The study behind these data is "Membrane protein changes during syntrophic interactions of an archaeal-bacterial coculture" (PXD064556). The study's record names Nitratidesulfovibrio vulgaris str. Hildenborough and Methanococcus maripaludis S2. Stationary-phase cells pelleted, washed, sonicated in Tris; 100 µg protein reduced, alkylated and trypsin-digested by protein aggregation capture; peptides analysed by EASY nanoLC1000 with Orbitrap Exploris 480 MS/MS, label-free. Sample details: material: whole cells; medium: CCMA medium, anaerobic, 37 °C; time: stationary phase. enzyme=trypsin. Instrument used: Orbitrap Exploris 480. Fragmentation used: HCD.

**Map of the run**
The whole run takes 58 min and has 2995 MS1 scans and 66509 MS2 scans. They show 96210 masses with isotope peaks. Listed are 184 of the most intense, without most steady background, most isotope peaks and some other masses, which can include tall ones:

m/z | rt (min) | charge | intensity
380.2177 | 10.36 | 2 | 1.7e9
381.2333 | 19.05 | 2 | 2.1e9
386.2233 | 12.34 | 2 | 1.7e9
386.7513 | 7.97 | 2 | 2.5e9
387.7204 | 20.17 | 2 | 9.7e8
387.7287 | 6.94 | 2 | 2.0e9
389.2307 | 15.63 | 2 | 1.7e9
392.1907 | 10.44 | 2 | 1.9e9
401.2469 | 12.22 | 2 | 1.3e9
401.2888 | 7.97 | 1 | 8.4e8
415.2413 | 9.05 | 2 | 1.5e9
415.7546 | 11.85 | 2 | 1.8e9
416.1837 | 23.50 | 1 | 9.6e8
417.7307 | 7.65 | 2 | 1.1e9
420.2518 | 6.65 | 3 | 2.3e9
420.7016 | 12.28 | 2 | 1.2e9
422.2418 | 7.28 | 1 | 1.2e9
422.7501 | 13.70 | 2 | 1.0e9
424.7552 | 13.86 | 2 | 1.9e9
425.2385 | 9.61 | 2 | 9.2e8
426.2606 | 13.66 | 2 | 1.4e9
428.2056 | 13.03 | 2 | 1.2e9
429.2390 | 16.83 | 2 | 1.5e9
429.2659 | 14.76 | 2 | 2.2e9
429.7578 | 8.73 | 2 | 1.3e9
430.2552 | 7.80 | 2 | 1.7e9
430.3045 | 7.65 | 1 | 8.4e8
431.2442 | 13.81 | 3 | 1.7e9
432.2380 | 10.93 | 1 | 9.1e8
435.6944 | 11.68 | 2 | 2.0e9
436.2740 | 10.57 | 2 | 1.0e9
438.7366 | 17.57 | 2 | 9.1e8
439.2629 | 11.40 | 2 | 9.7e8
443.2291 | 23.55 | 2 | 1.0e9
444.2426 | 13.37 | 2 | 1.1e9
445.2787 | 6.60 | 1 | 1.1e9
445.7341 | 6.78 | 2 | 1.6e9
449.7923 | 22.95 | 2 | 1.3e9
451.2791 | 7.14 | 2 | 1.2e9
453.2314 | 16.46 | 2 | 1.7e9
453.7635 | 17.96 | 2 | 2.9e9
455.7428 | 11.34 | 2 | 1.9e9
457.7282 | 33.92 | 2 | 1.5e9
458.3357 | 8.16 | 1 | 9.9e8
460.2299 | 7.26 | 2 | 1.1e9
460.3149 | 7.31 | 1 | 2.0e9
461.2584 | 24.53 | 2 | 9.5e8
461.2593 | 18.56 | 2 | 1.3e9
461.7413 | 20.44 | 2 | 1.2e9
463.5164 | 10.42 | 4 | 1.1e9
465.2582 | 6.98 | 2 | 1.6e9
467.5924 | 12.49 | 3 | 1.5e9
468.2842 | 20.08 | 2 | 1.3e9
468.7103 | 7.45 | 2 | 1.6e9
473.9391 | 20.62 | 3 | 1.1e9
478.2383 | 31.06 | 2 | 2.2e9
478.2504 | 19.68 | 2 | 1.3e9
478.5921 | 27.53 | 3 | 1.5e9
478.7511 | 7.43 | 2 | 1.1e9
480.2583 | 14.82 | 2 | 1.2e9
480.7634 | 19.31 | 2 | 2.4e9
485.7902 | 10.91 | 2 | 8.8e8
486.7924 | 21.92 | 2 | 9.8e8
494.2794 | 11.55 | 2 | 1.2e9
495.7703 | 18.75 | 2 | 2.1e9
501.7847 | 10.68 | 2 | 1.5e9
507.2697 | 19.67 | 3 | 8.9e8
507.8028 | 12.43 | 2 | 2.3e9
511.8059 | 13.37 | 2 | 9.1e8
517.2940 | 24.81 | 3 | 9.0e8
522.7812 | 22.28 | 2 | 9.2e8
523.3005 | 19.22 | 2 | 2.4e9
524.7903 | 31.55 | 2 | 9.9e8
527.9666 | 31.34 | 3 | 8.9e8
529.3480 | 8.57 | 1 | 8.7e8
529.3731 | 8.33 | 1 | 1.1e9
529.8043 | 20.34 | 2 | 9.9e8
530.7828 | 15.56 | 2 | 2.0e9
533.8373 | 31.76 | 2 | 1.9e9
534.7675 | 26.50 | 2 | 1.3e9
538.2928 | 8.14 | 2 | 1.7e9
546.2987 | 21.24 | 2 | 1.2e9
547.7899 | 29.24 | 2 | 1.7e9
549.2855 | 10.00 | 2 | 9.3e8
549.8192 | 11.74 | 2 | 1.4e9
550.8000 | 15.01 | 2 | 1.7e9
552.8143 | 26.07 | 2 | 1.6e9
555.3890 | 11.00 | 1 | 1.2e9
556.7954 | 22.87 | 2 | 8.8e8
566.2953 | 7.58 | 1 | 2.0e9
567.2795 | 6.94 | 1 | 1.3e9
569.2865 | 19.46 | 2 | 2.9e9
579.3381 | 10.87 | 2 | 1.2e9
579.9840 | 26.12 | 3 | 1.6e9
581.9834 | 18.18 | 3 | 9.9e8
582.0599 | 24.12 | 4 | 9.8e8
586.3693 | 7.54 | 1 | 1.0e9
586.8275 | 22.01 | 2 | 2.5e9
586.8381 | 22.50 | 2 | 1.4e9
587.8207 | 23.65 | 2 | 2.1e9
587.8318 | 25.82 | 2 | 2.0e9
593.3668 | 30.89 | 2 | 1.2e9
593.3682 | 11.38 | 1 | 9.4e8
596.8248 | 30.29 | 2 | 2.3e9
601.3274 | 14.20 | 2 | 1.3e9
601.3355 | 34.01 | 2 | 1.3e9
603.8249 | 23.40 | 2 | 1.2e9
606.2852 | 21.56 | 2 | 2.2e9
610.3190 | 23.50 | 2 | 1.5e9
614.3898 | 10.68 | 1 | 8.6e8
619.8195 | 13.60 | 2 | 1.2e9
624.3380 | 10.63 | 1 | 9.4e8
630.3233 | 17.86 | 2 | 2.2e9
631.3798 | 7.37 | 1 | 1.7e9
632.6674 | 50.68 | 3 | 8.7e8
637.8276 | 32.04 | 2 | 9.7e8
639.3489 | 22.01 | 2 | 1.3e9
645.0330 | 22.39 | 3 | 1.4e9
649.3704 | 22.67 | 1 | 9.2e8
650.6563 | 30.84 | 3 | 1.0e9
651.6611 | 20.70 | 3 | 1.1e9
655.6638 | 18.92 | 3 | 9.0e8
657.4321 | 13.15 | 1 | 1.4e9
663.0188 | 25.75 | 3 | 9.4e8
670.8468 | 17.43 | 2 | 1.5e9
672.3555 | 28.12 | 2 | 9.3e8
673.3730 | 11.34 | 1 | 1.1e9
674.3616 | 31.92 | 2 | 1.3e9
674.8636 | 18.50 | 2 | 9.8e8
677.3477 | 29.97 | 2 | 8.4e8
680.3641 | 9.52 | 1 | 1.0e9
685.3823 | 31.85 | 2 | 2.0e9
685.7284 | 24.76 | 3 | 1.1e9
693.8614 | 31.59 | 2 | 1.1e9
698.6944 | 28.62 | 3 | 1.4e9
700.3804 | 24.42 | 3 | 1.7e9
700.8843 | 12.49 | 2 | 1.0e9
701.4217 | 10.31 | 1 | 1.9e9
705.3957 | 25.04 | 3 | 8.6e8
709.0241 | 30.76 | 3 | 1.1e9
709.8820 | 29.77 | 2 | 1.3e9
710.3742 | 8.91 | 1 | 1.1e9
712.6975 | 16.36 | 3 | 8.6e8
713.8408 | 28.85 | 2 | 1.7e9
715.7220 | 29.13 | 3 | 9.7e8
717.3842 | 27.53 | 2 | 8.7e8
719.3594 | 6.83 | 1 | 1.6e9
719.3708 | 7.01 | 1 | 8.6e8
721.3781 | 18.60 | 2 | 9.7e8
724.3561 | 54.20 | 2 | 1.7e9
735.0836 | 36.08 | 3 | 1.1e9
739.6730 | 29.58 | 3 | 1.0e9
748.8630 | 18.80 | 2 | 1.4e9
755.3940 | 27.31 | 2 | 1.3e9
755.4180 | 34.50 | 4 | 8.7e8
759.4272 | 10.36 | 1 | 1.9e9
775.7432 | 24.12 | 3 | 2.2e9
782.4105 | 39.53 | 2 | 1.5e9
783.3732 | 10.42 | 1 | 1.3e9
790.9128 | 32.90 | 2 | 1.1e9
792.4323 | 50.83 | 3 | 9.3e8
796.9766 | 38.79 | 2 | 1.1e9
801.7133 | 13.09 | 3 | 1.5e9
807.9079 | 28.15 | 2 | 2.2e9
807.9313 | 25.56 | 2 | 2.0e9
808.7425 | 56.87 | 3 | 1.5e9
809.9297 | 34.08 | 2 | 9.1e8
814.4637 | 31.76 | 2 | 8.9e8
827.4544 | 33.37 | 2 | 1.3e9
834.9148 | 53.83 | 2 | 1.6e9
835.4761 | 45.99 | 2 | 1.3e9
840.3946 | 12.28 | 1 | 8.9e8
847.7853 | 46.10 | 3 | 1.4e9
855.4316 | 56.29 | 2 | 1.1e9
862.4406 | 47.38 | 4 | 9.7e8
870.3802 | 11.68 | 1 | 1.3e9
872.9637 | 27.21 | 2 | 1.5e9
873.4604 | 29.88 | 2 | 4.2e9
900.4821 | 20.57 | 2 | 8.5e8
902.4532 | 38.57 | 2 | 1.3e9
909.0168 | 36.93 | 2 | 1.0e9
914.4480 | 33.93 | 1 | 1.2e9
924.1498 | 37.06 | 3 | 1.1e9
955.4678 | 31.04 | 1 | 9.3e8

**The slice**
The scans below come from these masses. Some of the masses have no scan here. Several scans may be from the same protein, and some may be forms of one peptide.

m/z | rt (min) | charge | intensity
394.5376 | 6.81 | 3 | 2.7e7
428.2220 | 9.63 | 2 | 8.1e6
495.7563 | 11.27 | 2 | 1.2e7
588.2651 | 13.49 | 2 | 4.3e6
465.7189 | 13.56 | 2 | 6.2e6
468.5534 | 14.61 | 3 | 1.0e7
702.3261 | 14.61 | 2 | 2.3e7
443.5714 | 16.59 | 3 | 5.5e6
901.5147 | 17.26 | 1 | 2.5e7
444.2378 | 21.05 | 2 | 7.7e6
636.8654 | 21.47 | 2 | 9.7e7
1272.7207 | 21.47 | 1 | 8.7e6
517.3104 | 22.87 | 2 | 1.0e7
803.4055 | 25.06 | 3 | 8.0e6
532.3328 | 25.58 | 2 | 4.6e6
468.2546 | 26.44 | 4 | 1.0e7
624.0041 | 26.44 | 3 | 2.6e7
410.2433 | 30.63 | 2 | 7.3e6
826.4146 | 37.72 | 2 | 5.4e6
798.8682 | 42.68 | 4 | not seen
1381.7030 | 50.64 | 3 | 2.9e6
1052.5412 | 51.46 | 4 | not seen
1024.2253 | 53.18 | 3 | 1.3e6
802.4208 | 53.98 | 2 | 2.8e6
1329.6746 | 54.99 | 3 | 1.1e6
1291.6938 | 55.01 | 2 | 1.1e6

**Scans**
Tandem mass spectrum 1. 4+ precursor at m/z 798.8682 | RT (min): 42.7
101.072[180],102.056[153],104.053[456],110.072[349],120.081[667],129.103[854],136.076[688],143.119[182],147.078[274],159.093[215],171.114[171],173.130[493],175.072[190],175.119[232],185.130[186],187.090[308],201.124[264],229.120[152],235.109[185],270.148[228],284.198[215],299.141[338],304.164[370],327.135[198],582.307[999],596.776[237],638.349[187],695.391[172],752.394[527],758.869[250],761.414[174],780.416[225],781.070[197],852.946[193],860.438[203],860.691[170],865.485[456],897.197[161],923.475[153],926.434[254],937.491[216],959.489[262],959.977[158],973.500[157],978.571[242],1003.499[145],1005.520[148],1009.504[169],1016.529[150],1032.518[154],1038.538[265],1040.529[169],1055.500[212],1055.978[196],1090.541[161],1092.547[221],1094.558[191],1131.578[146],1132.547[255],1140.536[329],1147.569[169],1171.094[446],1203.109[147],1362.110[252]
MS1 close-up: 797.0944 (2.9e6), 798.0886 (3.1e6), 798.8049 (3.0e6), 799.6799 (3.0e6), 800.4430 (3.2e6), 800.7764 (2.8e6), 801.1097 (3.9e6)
Interpreted peaks: no assignments
Peptide call: unknown

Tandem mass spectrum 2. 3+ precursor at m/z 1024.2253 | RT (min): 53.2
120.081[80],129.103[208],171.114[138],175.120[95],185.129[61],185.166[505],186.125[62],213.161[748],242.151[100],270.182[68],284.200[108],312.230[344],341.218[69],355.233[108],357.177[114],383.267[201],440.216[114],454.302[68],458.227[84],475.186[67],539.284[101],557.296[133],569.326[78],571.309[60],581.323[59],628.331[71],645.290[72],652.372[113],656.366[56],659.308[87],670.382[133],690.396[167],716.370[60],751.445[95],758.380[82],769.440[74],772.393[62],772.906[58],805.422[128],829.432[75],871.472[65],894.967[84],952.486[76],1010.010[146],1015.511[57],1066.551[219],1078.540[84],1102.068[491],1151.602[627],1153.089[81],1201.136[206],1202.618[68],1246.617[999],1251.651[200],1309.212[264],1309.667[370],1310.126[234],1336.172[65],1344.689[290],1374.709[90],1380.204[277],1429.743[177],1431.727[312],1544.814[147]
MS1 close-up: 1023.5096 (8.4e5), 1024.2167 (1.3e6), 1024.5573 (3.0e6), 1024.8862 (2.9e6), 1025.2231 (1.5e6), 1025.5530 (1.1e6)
Interpreted peaks:
- 175.120: y1
- 690.396: y6
- 805.422: y7
- 1078.540: y10
- 1246.617: y12
- 1374.709: y13
- 1431.727: y14
- 716.370: y14(2+)
- 1544.814: y15
- 772.906: y15(2+)
- 894.967: y17(2+)
- 952.486: y18(2+)
- 1010.010: y19(2+)
- 1066.551: y20(2+)
- 1102.068: y21(2+)
- 1151.602: y22(2+)
- 1201.136: y23(2+)
- 1251.651: y24(2+)
- 1344.689: y26(2+)
- 1380.204: y27(2+)
- 1429.743: y28(2+)
- 213.161: b2
- 312.230: b3
- 383.267: b4
- 454.302: b5
- 569.326: b6
- 670.382: b7
- 769.440: b8
- 1336.172: y26-NH3(2+)
- 652.372: b7-H2O
- 751.445: b8-H2O
- 185.166: a2
- 171.114: internal VA
- 185.129: internal AL
- 186.125: internal GK
- 242.151: internal VAA
- 270.182: internal VVA
- 284.200: internal VAL
- 341.218: internal VVAA
- 357.177: internal VAAD
- 475.186: internal LDDM
Peptide call: LVVAADTVVALDDMILGKPASADDALSMLR - fairly high, 90%
From: dTTP/UTP pyrophosphatase (DVU_0527, Q72EP2, Nitratidesulfovibrio vulgaris)

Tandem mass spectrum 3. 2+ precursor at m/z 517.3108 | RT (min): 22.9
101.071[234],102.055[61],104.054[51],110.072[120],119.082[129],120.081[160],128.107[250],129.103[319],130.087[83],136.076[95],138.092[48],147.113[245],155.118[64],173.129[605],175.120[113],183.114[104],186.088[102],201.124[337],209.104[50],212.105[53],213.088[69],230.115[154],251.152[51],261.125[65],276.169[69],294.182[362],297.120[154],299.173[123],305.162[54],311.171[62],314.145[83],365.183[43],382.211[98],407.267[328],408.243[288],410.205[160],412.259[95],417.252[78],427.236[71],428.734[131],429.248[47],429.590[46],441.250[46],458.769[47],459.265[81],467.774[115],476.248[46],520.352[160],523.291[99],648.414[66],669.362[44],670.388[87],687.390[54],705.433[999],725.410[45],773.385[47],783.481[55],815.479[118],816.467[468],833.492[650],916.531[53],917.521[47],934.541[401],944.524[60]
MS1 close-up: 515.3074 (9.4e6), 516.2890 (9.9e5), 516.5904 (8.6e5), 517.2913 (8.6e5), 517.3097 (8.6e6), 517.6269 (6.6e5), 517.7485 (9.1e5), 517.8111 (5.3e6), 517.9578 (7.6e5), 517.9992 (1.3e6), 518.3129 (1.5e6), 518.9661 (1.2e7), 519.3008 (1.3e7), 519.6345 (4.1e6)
Interpreted peaks:
- 147.113: y1
- 294.182: y2
- 407.267: y3
- 520.352: y4
- 648.414: y5
- 705.433: y6
- 833.492: y7
- 417.252: y7(2+)
- 934.541: y8
- 467.774: y8(2+)
- 201.124: b2
- 129.103: y1-H2O
- 130.087: y1-NH3
- 276.169: y2-H2O
- 816.467: y7-NH3
- 916.531: y8-H2O
- 917.521: y8-NH3
- 458.769: y8-H2O(2+)
- 459.265: y8-NH3(2+)
- 183.114: b2-H2O
- 311.171: b3-H2O
- 173.129: a2
- 186.088: internal QG
- 212.105: internal TQ-H2O
- 230.115: internal TQ
- 299.173: internal GQI
- 314.145: internal QGQ
- 412.259: internal GQIL
- 101.071: imm(Q)
- 120.081: imm(F)
Peptide call: VTQGQILFK - high, 99%
From: SUF system FeS assembly ATPase SufC, putative (DVU_1022, Q72DA7, Nitratidesulfovibrio vulgaris)

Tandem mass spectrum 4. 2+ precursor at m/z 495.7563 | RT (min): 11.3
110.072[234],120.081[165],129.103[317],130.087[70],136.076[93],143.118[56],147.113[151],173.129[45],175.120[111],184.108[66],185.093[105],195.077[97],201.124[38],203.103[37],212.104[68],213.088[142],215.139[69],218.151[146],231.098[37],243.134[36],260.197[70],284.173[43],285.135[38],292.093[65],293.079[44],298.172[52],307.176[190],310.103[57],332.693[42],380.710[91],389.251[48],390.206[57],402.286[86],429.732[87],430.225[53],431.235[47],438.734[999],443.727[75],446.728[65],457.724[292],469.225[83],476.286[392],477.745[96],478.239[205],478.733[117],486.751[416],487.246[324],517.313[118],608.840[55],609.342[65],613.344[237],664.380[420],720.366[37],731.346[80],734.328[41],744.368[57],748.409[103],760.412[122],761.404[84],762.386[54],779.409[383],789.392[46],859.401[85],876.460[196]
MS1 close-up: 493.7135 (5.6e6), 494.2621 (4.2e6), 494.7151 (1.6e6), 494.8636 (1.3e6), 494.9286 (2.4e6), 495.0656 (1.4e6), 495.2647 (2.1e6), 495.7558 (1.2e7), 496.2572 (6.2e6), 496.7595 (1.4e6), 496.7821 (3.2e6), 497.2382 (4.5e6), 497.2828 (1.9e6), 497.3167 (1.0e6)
Interpreted peaks:
- 175.120: y1
- 389.251: y3
- 476.286: y4
- 613.344: y5
- 307.176: y5(2+)
- 760.412: y6
- 380.710: y6(2+)
- 431.235: y7(2+)
- 231.098: b2
- 298.172: y5-H2O(2+)
- 213.088: b2-H2O
- 203.103: a2
- 486.751: p-H2O(2+)
- 487.246: p-NH3(2+)
- 110.072: imm(H)
- 120.081: imm(F)
Peptide call: ETFHSITR - fairly high, 95%
From: dTTP/UTP pyrophosphatase (DVU_0527, Q72EP2, Nitratidesulfovibrio vulgaris)
Likely interfering peptide: NPDFDRVK [z=2] - y1 147.113, b2 212.104, y3 402.286, y4 517.313, y5 664.380, y6 779.409, y7 876.460

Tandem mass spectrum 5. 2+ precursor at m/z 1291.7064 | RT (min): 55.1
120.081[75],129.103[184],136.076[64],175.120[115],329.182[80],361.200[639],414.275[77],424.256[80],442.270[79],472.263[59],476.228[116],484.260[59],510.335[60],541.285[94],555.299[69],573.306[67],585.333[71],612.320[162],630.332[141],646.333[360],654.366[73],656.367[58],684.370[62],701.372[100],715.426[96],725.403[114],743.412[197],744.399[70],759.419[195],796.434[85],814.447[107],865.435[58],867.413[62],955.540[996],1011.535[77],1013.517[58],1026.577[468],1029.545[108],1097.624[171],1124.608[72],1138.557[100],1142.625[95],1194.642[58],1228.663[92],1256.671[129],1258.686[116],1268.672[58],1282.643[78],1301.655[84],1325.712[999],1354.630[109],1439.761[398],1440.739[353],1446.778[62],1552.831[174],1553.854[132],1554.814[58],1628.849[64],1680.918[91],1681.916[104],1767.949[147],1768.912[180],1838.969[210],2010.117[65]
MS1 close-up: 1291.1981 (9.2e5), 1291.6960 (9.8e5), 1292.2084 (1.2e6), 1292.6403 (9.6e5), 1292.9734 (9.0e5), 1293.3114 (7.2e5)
Interpreted peaks: no assignments
Peptide call: no confident match

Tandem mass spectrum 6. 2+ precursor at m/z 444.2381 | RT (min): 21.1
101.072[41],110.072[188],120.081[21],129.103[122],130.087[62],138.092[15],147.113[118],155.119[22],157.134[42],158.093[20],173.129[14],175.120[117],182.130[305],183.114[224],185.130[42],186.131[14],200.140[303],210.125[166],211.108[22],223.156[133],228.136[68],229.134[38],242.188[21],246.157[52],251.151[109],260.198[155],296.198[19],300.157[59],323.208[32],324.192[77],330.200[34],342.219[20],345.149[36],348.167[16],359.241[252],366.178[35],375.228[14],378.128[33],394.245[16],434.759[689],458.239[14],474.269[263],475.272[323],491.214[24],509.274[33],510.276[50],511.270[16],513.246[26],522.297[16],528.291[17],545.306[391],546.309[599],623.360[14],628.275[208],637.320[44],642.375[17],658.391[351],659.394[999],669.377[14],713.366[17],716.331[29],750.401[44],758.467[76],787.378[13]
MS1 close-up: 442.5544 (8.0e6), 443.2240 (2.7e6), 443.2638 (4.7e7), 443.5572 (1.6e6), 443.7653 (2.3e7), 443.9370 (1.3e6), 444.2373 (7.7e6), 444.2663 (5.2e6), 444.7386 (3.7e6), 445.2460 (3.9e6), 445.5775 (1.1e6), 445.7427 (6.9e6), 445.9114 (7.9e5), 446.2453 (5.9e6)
Interpreted peaks:
- 147.113: y1
- 260.198: y2
- 375.228: y3
- 522.297: y4
- 637.320: y5
- 750.401: y6
- 251.151: b2
- 366.178: b3
- 513.246: b4
- 628.275: b5
- 129.103: y1-H2O
- 130.087: y1-NH3
- 242.188: y2-H2O
- 348.167: b3-H2O
- 223.156: a2
- 110.072: imm(H)
- 120.081: imm(F)
Peptide call: HIDFDLK - high, 99%
From: Lysine--tRNA ligase (lysS, P0CW67, Methanococcus maripaludis)
Likely interfering peptide: QVLADLAR [z=2] - y1 175.120, b2 228.136, y2 246.157, y3 359.241, y4 474.269, y5 545.306, y6 658.391

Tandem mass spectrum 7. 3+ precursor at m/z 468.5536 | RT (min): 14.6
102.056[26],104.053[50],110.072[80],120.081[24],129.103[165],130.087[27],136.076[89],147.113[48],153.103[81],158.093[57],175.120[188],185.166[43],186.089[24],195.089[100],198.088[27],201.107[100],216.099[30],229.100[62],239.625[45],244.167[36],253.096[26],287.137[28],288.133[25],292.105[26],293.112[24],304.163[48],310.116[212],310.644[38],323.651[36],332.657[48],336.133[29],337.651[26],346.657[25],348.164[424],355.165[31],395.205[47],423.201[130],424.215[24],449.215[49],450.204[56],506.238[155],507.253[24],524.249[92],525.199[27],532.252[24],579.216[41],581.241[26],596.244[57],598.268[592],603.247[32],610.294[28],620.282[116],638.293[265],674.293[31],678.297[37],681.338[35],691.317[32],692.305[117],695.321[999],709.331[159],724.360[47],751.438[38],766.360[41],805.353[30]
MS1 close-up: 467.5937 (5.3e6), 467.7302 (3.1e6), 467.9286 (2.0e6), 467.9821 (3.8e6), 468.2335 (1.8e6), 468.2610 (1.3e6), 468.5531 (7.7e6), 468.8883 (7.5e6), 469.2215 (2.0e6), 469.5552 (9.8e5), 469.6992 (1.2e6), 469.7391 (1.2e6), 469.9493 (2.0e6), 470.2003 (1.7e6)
Interpreted peaks:
- 175.120: y1
- 304.163: y2
- 598.268: y4
- 695.321: y5
- 348.164: y5(2+)
- 766.360: y6
- 195.089: b2
- 310.116: b3
- 423.201: b4
- 524.249: b5
- 638.293: b6
- 709.331: b7
- 355.165: b7(2+)
- 158.093: y1-NH3
- 287.137: y2-NH3
- 449.215: y3-H2O
- 450.204: y3-NH3
- 581.241: y4-NH3
- 678.297: y5-NH3
- 292.105: b3-H2O
- 506.238: b5-H2O
- 620.282: b6-H2O
- 310.644: b6-H2O(2+)
- 691.317: b7-H2O
- 692.305: b7-NH3
- 346.657: b7-NH3(2+)
- 395.205: a4
- 610.294: a6
- 681.338: a7
- 186.089: internal NA
- 198.088: internal TN-H2O
- 201.107: internal PM-CO
- 216.099: internal TN
- 229.100: internal PM
- 253.096: internal HD
- 293.112: internal YE
- 102.056: imm(E)
- 104.053: imm(M)
- 110.072: imm(H)
- 136.076: imm(Y)
Peptide call: GHDITNAPMYER - high, 99%
From: SUF system FeS assembly ATPase SufC, putative (DVU_1022, Q72DA7, Nitratidesulfovibrio vulgaris)

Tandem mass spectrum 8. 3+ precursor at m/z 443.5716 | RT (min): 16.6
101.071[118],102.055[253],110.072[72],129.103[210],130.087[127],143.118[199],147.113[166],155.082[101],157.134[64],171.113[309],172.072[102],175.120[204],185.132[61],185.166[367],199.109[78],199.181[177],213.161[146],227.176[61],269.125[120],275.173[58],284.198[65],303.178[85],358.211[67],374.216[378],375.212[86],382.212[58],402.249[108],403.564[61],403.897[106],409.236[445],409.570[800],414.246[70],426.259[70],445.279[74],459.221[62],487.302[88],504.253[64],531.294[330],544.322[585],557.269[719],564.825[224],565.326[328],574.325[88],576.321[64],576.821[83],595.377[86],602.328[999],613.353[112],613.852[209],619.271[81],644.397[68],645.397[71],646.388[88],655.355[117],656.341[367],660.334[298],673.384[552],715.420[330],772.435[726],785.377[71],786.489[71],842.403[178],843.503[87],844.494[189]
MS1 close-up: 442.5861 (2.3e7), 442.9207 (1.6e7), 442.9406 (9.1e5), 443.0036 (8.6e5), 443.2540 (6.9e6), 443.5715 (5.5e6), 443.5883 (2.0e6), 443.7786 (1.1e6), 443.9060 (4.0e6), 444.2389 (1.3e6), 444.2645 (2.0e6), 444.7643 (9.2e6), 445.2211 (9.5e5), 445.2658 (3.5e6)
Interpreted peaks:
- 175.120: y1
- 303.178: y2
- 374.216: y3
- 487.302: y4
- 544.322: y5
- 772.435: y7
- 557.269: b5
- 656.341: b6
- 785.377: b7
- 842.403: b8
- 655.355: y6-H2O
- 101.071: imm(Q)
- 102.055: imm(E)
Peptide call: GREVDVEGLAQR - high, 99%
From: SUF system FeS assembly ATPase SufC, putative (DVU_1022, Q72DA7, Nitratidesulfovibrio vulgaris)
Likely interfering peptide: LGIAEQVR [z=2] - b2 171.113, b3 284.198, y3 402.249, y4 531.294, y5 602.328

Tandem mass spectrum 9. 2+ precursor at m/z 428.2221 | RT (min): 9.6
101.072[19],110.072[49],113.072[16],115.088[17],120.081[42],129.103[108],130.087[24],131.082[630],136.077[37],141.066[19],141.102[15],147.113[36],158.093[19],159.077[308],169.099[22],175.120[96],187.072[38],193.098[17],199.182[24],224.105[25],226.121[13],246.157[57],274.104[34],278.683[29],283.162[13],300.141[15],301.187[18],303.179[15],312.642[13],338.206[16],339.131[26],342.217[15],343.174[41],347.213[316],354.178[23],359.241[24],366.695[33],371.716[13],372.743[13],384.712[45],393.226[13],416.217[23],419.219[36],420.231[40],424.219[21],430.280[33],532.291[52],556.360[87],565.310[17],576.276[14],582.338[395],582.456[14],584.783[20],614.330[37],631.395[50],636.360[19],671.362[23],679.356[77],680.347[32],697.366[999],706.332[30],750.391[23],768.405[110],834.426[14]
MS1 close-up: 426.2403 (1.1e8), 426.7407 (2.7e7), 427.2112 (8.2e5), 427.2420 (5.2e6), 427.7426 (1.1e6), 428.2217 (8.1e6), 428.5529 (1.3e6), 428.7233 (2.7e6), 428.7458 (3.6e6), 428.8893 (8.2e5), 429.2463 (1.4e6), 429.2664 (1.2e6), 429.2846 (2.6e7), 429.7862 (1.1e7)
Interpreted peaks: no assignments
Peptide call: no reliable match

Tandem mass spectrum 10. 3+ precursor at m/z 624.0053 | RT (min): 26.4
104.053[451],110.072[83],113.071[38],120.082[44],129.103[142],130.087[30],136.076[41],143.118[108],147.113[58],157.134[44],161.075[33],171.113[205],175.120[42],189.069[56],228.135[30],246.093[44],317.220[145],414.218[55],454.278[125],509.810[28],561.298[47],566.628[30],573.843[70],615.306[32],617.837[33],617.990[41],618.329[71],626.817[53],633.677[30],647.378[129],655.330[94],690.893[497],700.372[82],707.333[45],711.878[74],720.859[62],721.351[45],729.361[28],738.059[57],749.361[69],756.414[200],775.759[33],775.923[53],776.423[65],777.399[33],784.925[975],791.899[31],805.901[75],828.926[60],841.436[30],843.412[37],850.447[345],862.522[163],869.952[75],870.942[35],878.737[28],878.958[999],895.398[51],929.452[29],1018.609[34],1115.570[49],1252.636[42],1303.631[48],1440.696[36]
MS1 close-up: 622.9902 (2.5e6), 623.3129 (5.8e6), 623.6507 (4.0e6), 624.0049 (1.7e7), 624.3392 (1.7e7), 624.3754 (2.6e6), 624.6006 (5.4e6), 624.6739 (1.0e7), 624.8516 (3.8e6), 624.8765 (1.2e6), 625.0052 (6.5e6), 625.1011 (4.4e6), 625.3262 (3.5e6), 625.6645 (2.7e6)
Interpreted peaks:
- 147.113: y1
- 317.220: y3
- 454.278: y4
- 862.522: y8
- 509.810: y9(2+)
- 573.843: y10(2+)
- 647.378: y11(2+)
- 690.893: y12(2+)
- 756.414: y13(2+)
- 784.925: y14(2+)
- 850.447: y15(2+)
- 878.958: y16(2+)
- 171.113: b2
- 1303.631: b12
- 777.399: b14(2+)
- 805.901: b15(2+)
- 129.103: y1-H2O
- 130.087: y1-NH3
- 775.923: y14-H2O(2+)
- 841.436: y15-H2O(2+)
- 869.952: y16-H2O(2+)
- 143.118: a2
- 618.329: p-NH3(3+)
- 161.075: internal GM-CO
- 189.069: internal GM
- 246.093: internal GMG
- 104.053: imm(M)
- 110.072: imm(H)
- 120.082: imm(F)
- 776.423: y14-H2O(2+) M+1
Peptide call: LGMGMSFQRPPTIHGLK - high, 99%
From: SUF system FeS assembly ATPase SufC, putative (DVU_1022, Q72DA7, Nitratidesulfovibrio vulgaris)

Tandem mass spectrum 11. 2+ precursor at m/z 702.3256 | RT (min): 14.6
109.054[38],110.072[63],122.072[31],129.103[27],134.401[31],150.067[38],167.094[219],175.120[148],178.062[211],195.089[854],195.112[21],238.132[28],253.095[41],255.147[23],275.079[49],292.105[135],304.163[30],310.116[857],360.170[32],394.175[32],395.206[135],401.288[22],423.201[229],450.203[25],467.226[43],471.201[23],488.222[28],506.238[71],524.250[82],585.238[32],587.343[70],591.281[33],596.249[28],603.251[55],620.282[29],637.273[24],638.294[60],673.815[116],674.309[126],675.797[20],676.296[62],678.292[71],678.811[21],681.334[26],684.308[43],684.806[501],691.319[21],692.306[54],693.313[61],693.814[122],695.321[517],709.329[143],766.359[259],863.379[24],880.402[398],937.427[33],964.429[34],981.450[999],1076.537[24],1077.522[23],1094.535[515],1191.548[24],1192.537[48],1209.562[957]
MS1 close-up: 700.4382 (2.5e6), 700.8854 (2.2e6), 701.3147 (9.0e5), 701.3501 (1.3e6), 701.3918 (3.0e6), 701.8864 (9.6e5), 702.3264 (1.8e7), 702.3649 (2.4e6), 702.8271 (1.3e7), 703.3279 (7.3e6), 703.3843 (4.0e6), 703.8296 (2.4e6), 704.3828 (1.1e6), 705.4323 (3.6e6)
Same neutral mass as scan 7, in a different charge state and at about the same time. The peaks in common include scan 7's b4, b5, b6, b7, y1, y2, y5 and y6.
Interpreted peaks:
- 175.120: y1
- 304.163: y2
- 467.226: y3
- 695.321: y5
- 766.359: y6
- 880.402: y7
- 981.450: y8
- 1094.535: y9
- 1209.562: y10
- 673.815: y11(2+)
- 195.089: b2
- 310.116: b3
- 423.201: b4
- 524.250: b5
- 638.294: b6
- 709.329: b7
- 937.427: b9
- 450.203: y3-NH3
- 678.292: y5-NH3
- 863.379: y7-NH3
- 964.429: y8-NH3
- 1191.548: y10-H2O
- 1192.537: y10-NH3
- 292.105: b3-H2O
- 506.238: b5-H2O
- 620.282: b6-H2O
- 691.319: b7-H2O
- 692.306: b7-NH3
- 167.094: a2
- 395.206: a4
- 681.334: a7
- 693.814: p-NH3(2+)
- 253.095: internal HD
- 110.072: imm(H)
Peptide call: GHDITNAPMYER - high, 99%
From: SUF system FeS assembly ATPase SufC, putative (DVU_1022, Q72DA7, Nitratidesulfovibrio vulgaris)

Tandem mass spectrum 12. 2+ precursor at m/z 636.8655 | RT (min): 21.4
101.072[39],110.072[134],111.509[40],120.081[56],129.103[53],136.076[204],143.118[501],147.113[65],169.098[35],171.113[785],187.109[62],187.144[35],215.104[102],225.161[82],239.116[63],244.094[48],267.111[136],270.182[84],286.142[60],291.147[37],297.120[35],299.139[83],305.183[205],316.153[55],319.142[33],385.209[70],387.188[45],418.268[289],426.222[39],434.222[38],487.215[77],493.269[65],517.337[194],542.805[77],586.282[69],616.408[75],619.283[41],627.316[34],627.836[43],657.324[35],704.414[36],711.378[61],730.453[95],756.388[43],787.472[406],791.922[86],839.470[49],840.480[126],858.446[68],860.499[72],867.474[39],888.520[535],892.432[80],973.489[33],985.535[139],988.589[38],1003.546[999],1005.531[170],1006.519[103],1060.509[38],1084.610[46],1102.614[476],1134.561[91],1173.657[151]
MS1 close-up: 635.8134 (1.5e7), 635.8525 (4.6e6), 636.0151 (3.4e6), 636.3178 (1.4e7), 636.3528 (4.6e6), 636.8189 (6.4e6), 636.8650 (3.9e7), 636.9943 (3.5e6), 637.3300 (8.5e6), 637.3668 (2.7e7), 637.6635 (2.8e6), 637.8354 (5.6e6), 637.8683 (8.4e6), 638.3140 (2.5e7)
Interpreted peaks:
- 147.113: y1
- 305.183: y3
- 418.268: y4
- 517.337: y5
- 616.408: y6
- 730.453: y7
- 787.472: y8
- 888.520: y9
- 1003.546: y10
- 1102.614: y11
- 1173.657: y12
- 171.113: b2
- 270.182: b3
- 385.209: b4
- 657.324: b7
- 756.388: b8
- 129.103: y1-H2O
- 985.535: y10-H2O
- 493.269: y10-H2O(2+)
- 1084.610: y11-H2O
- 542.805: y11-H2O(2+)
- 143.118: a2
- 187.109: internal VD-CO
- 215.104: internal VD
- 286.142: internal AVD
- 316.153: internal VDT
- 387.188: internal AVDT
Peptide call: VAVDTGNVVLGTK - high, 99%
From: Large ribosomal subunit protein eL30 (rpl30e, Q6LXI6, Methanococcus maripaludis)

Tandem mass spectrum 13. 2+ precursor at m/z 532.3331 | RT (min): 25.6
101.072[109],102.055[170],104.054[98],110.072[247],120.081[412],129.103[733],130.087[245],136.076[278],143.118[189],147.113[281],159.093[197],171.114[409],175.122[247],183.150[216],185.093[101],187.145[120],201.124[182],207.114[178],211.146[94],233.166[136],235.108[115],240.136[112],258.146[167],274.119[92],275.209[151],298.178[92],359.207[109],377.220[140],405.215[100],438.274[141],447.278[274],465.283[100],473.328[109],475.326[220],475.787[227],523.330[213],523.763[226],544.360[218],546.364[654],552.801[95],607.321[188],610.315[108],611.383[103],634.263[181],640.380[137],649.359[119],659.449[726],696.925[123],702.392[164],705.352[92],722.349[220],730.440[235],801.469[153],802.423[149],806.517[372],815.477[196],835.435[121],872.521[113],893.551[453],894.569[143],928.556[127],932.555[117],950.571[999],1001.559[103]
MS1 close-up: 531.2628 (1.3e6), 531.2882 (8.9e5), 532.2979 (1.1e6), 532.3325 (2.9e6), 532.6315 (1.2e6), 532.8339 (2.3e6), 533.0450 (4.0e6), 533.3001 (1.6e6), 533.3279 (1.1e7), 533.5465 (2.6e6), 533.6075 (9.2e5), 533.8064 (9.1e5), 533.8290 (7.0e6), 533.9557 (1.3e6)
Interpreted peaks:
- 147.113: y1
- 275.209: y2
- 475.326: y4
- 546.364: y5
- 659.449: y6
- 806.517: y7
- 893.551: y8
- 447.278: y8(2+)
- 950.571: y9
- 475.787: y9(2+)
- 171.114: b2
- 258.146: b3
- 405.215: b4
- 129.103: y1-H2O
- 130.087: y1-NH3
- 438.274: y8-H2O(2+)
- 932.555: y9-H2O
- 240.136: b3-H2O
- 143.118: a2
- 377.220: a4
- 523.330: p-H2O(2+)
- 201.124: internal SL
- 207.114: internal SF-CO
- 235.108: internal SF
- 120.081: imm(F)
Peptide call: LGSFLASLKK - high, 99%
From: Lysine--tRNA ligase (lysS, P0CW67, Methanococcus maripaludis)

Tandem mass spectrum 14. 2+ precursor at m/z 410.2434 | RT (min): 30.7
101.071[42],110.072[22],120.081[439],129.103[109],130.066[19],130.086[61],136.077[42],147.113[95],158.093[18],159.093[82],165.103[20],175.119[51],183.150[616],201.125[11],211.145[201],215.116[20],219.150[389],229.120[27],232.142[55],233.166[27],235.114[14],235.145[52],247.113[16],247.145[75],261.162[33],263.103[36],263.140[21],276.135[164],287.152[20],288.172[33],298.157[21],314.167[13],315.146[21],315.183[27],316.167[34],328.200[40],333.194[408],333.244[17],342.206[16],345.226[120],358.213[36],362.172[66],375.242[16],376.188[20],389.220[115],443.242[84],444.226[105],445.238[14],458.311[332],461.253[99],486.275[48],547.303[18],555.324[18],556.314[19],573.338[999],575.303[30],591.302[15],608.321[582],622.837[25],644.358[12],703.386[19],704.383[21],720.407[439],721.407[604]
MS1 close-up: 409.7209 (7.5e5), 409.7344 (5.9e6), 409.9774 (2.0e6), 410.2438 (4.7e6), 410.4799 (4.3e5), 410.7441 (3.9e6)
Interpreted peaks:
- 175.119: y1
- 232.142: y2
- 345.226: y3
- 458.311: y4
- 573.338: y5
- 720.407: y6
- 247.145: b2
- 362.172: b3
- 158.093: y1-NH3
- 215.116: y2-NH3
- 328.200: y3-NH3
- 555.324: y5-H2O
- 556.314: y5-NH3
- 703.386: y6-NH3
- 219.150: a2
- 201.125: internal DI-CO
- 229.120: internal DI
- 263.103: internal FD
- 342.206: internal DIL
- 376.188: internal FDI
- 120.081: imm(F)
Peptide call: VFDILGR - high, 99%
From: Lysine--tRNA ligase (lysS, P0CW67, Methanococcus maripaludis)

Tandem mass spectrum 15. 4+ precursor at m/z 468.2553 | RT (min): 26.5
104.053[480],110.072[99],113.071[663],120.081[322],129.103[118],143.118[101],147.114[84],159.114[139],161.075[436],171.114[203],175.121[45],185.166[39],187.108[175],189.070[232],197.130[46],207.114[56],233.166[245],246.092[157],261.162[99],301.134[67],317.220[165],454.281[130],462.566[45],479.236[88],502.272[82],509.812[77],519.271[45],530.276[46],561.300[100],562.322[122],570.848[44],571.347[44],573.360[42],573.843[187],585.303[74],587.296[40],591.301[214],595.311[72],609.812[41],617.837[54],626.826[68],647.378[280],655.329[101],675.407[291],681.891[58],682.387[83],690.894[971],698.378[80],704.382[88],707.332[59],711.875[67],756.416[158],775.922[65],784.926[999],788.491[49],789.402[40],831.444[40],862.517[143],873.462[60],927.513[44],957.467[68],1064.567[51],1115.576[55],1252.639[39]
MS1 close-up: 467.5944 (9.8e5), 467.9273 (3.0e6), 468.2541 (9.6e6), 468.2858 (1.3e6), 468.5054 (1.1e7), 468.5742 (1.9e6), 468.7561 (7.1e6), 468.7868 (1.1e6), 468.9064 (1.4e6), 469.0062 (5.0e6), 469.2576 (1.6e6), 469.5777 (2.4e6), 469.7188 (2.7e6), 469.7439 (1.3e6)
The same neutral mass as scan 10, in a different charge state and at about the same time. Shared peaks include that scan's y4, y8, y9(2+), y10(2+), y11(2+), y12(2+), y13(2+) and y14(2+).
Interpreted peaks:
- 147.114: y1
- 317.220: y3
- 159.114: y3(2+)
- 454.281: y4
- 862.517: y8
- 509.812: y9(2+)
- 573.843: y10(2+)
- 647.378: y11(2+)
- 690.894: y12(2+)
- 756.416: y13(2+)
- 784.926: y14(2+)
- 171.114: b2
- 129.103: y1-H2O
- 681.891: y12-H2O(2+)
- 682.387: y12-NH3(2+)
- 775.922: y14-H2O(2+)
- 143.118: a2
- 161.075: internal GM-CO
- 189.070: internal GM
- 246.092: internal GMG
- 519.271: internal SFQR
- 104.053: imm(M)
- 110.072: imm(H)
- 120.081: imm(F)
Peptide call: LGMGMSFQRPPTIHGLK - high, 99%
From: SUF system FeS assembly ATPase SufC, putative (DVU_1022, Q72DA7, Nitratidesulfovibrio vulgaris)

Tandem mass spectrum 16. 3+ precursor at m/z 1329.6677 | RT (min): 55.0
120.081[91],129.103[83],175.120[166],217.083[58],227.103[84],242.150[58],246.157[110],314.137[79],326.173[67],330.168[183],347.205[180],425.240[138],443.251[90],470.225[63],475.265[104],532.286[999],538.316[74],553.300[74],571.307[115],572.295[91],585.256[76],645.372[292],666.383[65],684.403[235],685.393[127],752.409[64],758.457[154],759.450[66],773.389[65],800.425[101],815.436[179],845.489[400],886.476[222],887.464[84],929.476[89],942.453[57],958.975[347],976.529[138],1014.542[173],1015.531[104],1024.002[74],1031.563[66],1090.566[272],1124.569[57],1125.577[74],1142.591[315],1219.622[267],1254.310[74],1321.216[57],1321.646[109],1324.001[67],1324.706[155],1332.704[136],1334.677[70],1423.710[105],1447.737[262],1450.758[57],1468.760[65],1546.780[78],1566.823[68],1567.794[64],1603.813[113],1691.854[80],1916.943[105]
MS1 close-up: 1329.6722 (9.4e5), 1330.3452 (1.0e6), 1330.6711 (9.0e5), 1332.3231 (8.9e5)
Interpreted peaks:
- 175.120: y1
- 246.157: y2
- 347.205: y3
- 475.265: y4
- 532.286: y5
- 645.372: y6
- 758.457: y7
- 845.489: y8
- 976.529: y9
- 1090.566: y10
- 1219.622: y11
- 1332.704: y12
- 1447.737: y13
- 1546.780: y14
- 1603.813: y15
- 1916.943: y18
- 958.975: y18(2+)
- 217.083: b2
- 330.168: b3
- 443.251: b4
- 571.307: b5
- 684.403: b6
- 815.436: b7
- 886.476: b8
- 1014.542: b9
- 1142.591: b10
- 1566.823: b14
- 425.240: b4-H2O
- 553.300: b5-H2O
- 666.383: b6-H2O
- 1124.569: b10-H2O
- 1125.577: b10-NH3
- 1324.001: p-NH3(3+)
- 227.103: internal EP
- 242.150: internal LQ
- 314.137: internal PES
- 326.173: internal PDL
- 470.225: internal PESGV
- 585.256: internal PESGVD
- 685.393: internal PDLVLF
- 120.081: imm(F)
Peptide call: SELLQLMAQQPDLVLFDEPESGVDLENMSLIGQTAR - high, 99%
From: SUF system FeS assembly ATPase SufC, putative (DVU_1022, Q72DA7, Nitratidesulfovibrio vulgaris)

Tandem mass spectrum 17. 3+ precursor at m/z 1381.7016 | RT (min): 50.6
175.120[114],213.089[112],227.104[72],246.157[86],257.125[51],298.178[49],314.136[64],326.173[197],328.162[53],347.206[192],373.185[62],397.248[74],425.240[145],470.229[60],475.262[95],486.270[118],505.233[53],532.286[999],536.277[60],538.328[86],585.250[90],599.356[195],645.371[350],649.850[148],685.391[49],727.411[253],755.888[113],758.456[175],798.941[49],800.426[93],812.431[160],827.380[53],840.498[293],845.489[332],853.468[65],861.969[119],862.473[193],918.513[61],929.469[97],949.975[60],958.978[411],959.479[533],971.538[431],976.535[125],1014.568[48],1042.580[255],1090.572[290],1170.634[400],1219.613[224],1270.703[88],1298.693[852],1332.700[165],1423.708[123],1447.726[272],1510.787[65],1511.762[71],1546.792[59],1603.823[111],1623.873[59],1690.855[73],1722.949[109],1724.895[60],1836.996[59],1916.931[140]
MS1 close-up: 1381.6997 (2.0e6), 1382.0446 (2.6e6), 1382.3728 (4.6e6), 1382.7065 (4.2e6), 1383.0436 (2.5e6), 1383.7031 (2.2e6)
Compared with scan 16, this peptide measures about 156.10 Da heavier. Shared peaks include that scan's y10, y11, y12, y13, y14, y15, y18 and y18(2+). Shifted by that mass: that scan's b2 to 373.185 (b3 here), b3 to 486.270 (b4 here), b4 to 599.356 (b5 here), b5 to 727.411 (b6 here), b6 to 840.498 (b7 here).
Interpreted peaks:
- 175.120: y1
- 246.157: y2
- 347.206: y3
- 475.262: y4
- 532.286: y5
- 645.371: y6
- 758.456: y7
- 845.489: y8
- 976.535: y9
- 1090.572: y10
- 1219.613: y11
- 1332.700: y12
- 1447.726: y13
- 1546.792: y14
- 1603.823: y15
- 1690.855: y16
- 1916.931: y18
- 958.978: y18(2+)
- 373.185: b3
- 486.270: b4
- 599.356: b5
- 727.411: b6
- 840.498: b7
- 971.538: b8
- 1042.580: b9
- 1170.634: b10
- 1298.693: b11
- 649.850: b11(2+)
- 1510.787: b13
- 755.888: b13(2+)
- 1623.873: b14
- 812.431: b14(2+)
- 861.969: b15(2+)
- 918.513: b16(2+)
- 949.975: y18-H2O(2+)
- 1270.703: a11
- 213.089: internal PD
- 227.104: internal EP
- 257.125: internal QQ
- 314.136: internal PES
- 326.173: internal PDL
- 328.162: internal AQQ
- 425.240: internal PDLV
- 470.229: internal PESGV
- 505.233: internal LFDE
- 538.328: internal PDLVL
- 585.250: internal PESGVD
- 685.391: internal PDLVLF
- 862.473: b15(2+) M+1
- 959.479: y18(2+) M+1
Peptide call: RSELLQLMAQQPDLVLFDEPESGVDLENMSLIGQTAR - high, 99%
From: SUF system FeS assembly ATPase SufC, putative (DVU_1022, Q72DA7, Nitratidesulfovibrio vulgaris)

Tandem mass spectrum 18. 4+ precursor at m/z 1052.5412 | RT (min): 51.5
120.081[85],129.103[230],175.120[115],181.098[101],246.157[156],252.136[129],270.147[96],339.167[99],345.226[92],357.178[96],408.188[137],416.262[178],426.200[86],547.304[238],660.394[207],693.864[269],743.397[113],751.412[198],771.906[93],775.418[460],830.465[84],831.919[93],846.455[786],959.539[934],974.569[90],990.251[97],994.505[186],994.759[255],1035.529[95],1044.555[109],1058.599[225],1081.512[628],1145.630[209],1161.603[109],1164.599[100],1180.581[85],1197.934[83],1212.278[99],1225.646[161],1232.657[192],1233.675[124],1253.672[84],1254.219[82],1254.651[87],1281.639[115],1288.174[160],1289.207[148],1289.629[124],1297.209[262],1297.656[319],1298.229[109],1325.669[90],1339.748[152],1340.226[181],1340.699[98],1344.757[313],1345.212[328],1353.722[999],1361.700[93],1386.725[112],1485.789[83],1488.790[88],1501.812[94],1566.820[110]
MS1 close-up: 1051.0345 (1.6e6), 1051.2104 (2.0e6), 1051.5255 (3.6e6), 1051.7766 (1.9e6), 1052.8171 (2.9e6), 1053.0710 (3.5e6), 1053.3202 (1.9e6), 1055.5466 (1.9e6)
Interpreted peaks: no assignments
Peptide call: none found

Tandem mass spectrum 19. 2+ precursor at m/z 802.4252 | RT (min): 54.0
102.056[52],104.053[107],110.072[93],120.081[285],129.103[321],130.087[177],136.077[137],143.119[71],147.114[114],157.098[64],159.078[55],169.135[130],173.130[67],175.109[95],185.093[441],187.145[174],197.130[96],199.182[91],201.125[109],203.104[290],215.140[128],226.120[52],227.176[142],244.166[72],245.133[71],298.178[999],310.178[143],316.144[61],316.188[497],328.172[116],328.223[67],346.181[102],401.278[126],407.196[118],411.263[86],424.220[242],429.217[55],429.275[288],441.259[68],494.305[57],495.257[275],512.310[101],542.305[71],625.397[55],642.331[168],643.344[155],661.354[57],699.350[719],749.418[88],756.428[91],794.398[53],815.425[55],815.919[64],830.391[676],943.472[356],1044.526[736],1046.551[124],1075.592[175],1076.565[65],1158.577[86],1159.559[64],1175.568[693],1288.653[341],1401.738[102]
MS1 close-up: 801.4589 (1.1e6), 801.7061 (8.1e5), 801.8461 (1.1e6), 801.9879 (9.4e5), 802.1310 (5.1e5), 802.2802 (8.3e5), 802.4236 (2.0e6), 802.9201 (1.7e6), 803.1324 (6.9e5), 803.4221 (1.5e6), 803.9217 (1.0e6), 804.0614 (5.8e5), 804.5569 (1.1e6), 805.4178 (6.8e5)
Interpreted peaks:
- 147.114: y1
- 310.178: y2
- 424.220: y3
- 495.257: y4
- 642.331: y5
- 699.350: y6
- 830.391: y7
- 943.472: y8
- 1044.526: y9
- 1175.568: y10
- 1288.653: y11
- 1401.738: y12
- 203.104: b2
- 316.188: b3
- 429.275: b4
- 661.354: b6
- 129.103: y1-H2O
- 130.087: y1-NH3
- 407.196: y3-NH3
- 185.093: b2-H2O
- 298.178: b3-H2O
- 411.263: b4-H2O
- 542.305: b5-H2O
- 643.344: b6-H2O
- 756.428: b7-H2O
- 175.109: a2
- 401.278: a4
- 187.145: internal TL-CO
- 197.130: internal TL-H2O
- 199.182: internal LL-CO
- 215.140: internal TL
- 227.176: internal LL
- 245.133: internal LM
- 328.172: internal LMT-H2O
- 328.223: internal TLL
- 346.181: internal LMT
- 104.053: imm(M)
- 120.081: imm(F)
- 136.077: imm(Y)
Peptide call: TTLLMTLMGFANYK - fairly high, 90%
From: SUF system FeS assembly ATPase SufC, putative (DVU_1022, Q72DA7, Nitratidesulfovibrio vulgaris)

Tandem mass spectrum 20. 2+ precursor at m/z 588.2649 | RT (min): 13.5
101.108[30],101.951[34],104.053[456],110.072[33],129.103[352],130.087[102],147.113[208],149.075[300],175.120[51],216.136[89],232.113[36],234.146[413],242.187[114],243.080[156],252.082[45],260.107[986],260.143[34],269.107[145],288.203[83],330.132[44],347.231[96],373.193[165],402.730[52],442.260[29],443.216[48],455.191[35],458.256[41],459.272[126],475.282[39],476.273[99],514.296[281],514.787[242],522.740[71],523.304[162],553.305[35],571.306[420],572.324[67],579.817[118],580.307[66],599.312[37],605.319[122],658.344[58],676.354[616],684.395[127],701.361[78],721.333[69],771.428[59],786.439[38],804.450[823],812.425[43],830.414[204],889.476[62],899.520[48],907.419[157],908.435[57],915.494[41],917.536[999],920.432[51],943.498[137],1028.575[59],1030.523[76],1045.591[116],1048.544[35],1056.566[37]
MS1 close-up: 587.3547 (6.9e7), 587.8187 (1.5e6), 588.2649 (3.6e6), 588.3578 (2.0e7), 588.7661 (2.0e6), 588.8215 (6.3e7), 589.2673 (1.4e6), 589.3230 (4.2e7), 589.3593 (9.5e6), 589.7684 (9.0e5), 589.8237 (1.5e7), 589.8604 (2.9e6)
Interpreted peaks:
- 147.113: y1
- 721.333: y7
- 907.419: y8
- 522.740: y9(2+)
- 269.107: b2
- 455.191: b3
- 129.103: y1-H2O
- 130.087: y1-NH3
- 101.108: imm(K)
- 104.053: imm(M)
- 110.072: imm(H)
Peptide call: MHWADATSEK - medium, 80%; MHWADATESK - very low, 5%
The peaks leave doubt about the order of one residue pair.
From: Lysine--tRNA ligase (lysS, P0CW67, Methanococcus maripaludis), if the peptide is right
Likely interfering peptide: MQIKAEEISK [z=2] - y2 234.146, b2 260.107, y3 347.231, b3 373.193, y4 476.273, b5 572.324, y5 605.319, y6 676.354, y7 804.450, b7 830.414, y8 917.536, b8 943.498, b9 1030.523, y9 1045.591

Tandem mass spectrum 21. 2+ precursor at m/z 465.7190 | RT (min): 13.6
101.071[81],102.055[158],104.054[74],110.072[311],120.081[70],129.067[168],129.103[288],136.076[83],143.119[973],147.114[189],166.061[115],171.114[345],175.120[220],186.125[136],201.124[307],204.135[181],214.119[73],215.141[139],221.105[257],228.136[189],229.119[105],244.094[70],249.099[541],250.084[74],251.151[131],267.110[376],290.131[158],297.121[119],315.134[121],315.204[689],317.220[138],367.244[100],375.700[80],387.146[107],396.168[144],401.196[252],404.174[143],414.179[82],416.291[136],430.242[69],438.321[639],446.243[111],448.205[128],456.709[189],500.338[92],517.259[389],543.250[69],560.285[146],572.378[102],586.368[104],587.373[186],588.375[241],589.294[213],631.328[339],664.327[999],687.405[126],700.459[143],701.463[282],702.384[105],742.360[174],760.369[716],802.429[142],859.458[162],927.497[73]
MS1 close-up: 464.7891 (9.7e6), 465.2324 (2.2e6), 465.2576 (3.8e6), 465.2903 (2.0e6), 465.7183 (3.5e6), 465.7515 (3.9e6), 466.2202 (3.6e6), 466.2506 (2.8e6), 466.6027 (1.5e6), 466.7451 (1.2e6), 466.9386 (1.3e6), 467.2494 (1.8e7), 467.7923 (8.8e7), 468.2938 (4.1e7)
Interpreted peaks: no assignments
Peptide call: unknown

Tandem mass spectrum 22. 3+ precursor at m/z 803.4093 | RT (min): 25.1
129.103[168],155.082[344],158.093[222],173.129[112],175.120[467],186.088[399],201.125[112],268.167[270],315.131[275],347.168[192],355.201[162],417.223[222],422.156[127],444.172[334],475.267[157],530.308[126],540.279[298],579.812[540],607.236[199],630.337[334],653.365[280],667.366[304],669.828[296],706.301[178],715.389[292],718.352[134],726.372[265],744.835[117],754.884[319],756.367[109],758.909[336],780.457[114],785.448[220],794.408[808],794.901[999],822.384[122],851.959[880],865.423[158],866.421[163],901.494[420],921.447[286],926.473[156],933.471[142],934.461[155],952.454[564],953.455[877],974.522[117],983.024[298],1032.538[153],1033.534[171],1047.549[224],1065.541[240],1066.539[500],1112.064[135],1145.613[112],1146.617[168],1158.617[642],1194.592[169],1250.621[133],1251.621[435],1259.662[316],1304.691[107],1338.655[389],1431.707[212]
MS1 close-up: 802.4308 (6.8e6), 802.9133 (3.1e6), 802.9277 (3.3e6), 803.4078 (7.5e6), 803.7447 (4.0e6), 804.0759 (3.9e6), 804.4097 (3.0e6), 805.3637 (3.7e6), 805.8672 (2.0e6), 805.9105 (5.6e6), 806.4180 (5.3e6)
Interpreted peaks:
- 175.120: y1
- 417.223: y4
- 530.308: y5
- 667.366: y6
- 780.457: y7
- 974.522: y9
- 1158.617: y11
- 579.812: y11(2+)
- 1259.662: y12
- 630.337: y12(2+)
- 715.389: y14(2+)
- 758.909: y15(2+)
- 851.959: y17(2+)
- 901.494: y18(2+)
- 983.024: y19(2+)
- 1047.549: y20(2+)
- 1112.064: y21(2+)
- 186.088: b2
- 315.131: b3
- 444.172: b4
- 607.236: b5
- 706.301: b6
- 158.093: a2
- 422.156: internal EEY
Peptide call: NAEEYVVSSGITPSGHIHIGNAR - high, 99%
From: Lysine--tRNA ligase (lysS, P0CW67, Methanococcus maripaludis)

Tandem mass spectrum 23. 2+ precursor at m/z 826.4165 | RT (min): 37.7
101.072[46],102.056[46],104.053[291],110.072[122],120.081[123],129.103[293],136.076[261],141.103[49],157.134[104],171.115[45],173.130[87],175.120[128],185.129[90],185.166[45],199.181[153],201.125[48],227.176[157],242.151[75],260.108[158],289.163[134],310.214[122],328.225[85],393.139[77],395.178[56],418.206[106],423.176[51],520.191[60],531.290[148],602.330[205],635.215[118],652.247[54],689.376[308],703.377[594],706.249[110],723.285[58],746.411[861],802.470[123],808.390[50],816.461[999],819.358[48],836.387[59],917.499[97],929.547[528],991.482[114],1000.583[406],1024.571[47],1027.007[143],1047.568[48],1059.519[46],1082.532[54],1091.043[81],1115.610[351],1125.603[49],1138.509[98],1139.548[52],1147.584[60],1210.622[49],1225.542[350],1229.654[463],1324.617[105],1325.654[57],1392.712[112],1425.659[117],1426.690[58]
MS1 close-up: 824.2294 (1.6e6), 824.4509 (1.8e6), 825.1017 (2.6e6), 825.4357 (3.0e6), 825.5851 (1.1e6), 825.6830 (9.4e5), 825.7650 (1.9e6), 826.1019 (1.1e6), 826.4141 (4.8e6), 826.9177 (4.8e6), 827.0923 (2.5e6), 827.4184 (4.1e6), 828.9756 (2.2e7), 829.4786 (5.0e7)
Interpreted peaks:
- 175.120: y1
- 289.163: y2
- 418.206: y3
- 531.290: y4
- 602.330: y5
- 703.377: y6
- 816.461: y7
- 929.547: y8
- 1000.583: y9
- 1115.610: y10
- 1229.654: y11
- 1392.712: y12
- 260.108: b3
- 423.176: b4
- 652.247: b6
- 723.285: b7
- 520.191: b5-NH3
- 635.215: b6-NH3
- 706.249: b7-NH3
- 101.072: a2
- 395.178: a4
- 157.134: internal AI-CO
- 185.129: internal AI
- 199.181: internal II-CO
- 227.176: internal II
- 310.214: internal IIT-H2O
- 328.225: internal IIT
- 102.056: imm(E)
- 104.053: imm(M)
- 136.076: imm(Y)
Peptide call: AGMYNDAIITALENR - high, 99%
From: Lysine--tRNA ligase (lysS, P0CW67, Methanococcus maripaludis)

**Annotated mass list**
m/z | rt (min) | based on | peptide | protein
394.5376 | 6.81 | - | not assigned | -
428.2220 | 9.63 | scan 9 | not assigned | -
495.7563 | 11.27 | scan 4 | ETFHSITR | DVU_0527
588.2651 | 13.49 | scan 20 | MHWADATSEK (uncertain) | lysS, if the peptide is right
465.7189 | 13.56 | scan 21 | not assigned | -
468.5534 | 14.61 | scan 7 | GHDITNAPMYER | SUF system FeS assembly ATPase SufC, putative (Q72DA7)
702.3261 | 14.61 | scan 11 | GHDITNAPMYER | SUF system FeS assembly ATPase SufC, putative (Q72DA7)
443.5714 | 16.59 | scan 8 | GREVDVEGLAQR | SUF system FeS assembly ATPase SufC, putative (Q72DA7)
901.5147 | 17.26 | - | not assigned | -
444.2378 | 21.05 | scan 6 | HIDFDLK | lysS
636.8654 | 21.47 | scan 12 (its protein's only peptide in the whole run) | VAVDTGNVVLGTK | rpl30e (rests on one peptide)
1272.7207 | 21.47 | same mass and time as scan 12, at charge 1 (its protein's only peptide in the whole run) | VAVDTGNVVLGTK | rpl30e (rests on one peptide)
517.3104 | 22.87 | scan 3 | VTQGQILFK | SUF system FeS assembly ATPase SufC, putative (Q72DA7)
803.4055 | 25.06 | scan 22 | NAEEYVVSSGITPSGHIHIGNAR | lysS
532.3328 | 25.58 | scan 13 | LGSFLASLKK | lysS
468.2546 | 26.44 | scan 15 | LGMGMSFQRPPTIHGLK | SUF system FeS assembly ATPase SufC, putative (Q72DA7)
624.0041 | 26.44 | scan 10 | LGMGMSFQRPPTIHGLK | SUF system FeS assembly ATPase SufC, putative (Q72DA7)
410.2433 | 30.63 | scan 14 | VFDILGR | lysS
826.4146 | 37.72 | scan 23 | AGMYNDAIITALENR | lysS
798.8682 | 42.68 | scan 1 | not assigned | -
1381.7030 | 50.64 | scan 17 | RSELLQLMAQQPDLVLFDEPESGVDLENMSLIGQTAR | SUF system FeS assembly ATPase SufC, putative (Q72DA7)
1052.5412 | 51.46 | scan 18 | not assigned | -
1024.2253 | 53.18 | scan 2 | LVVAADTVVALDDMILGKPASADDALSMLR | DVU_0527
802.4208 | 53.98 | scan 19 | TTLLMTLMGFANYK | SUF system FeS assembly ATPase SufC, putative (Q72DA7)
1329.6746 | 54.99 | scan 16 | SELLQLMAQQPDLVLFDEPESGVDLENMSLIGQTAR | SUF system FeS assembly ATPase SufC, putative (Q72DA7)
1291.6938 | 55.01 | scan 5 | not assigned | -

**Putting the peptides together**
- Scans 2 and 4: 2 peptides of dTTP/UTP pyrophosphatase (DVU_0527, Q72EP2, Nitratidesulfovibrio vulgaris). These scans cover residues 75-104 and 127-134 of its 210 residues.
- Scans 3, 7, 8, 10, 11, 15, 16, 17 and 19: 7 peptides of SUF system FeS assembly ATPase SufC, putative (DVU_1022, Q72DA7, Nitratidesulfovibrio vulgaris). These scans cover residues 41-75, 78-94, 105-116 and 138-174 of its 258 residues.
- Scans 6, 13, 14, 22 and 23: 5 peptides of Lysine--tRNA ligase (lysS, P0CW67, Methanococcus maripaludis). These scans cover residues 16-38, 131-145, 313-319, 398-404 and 513-522 of its 533 residues. Scan 20 may belong here too.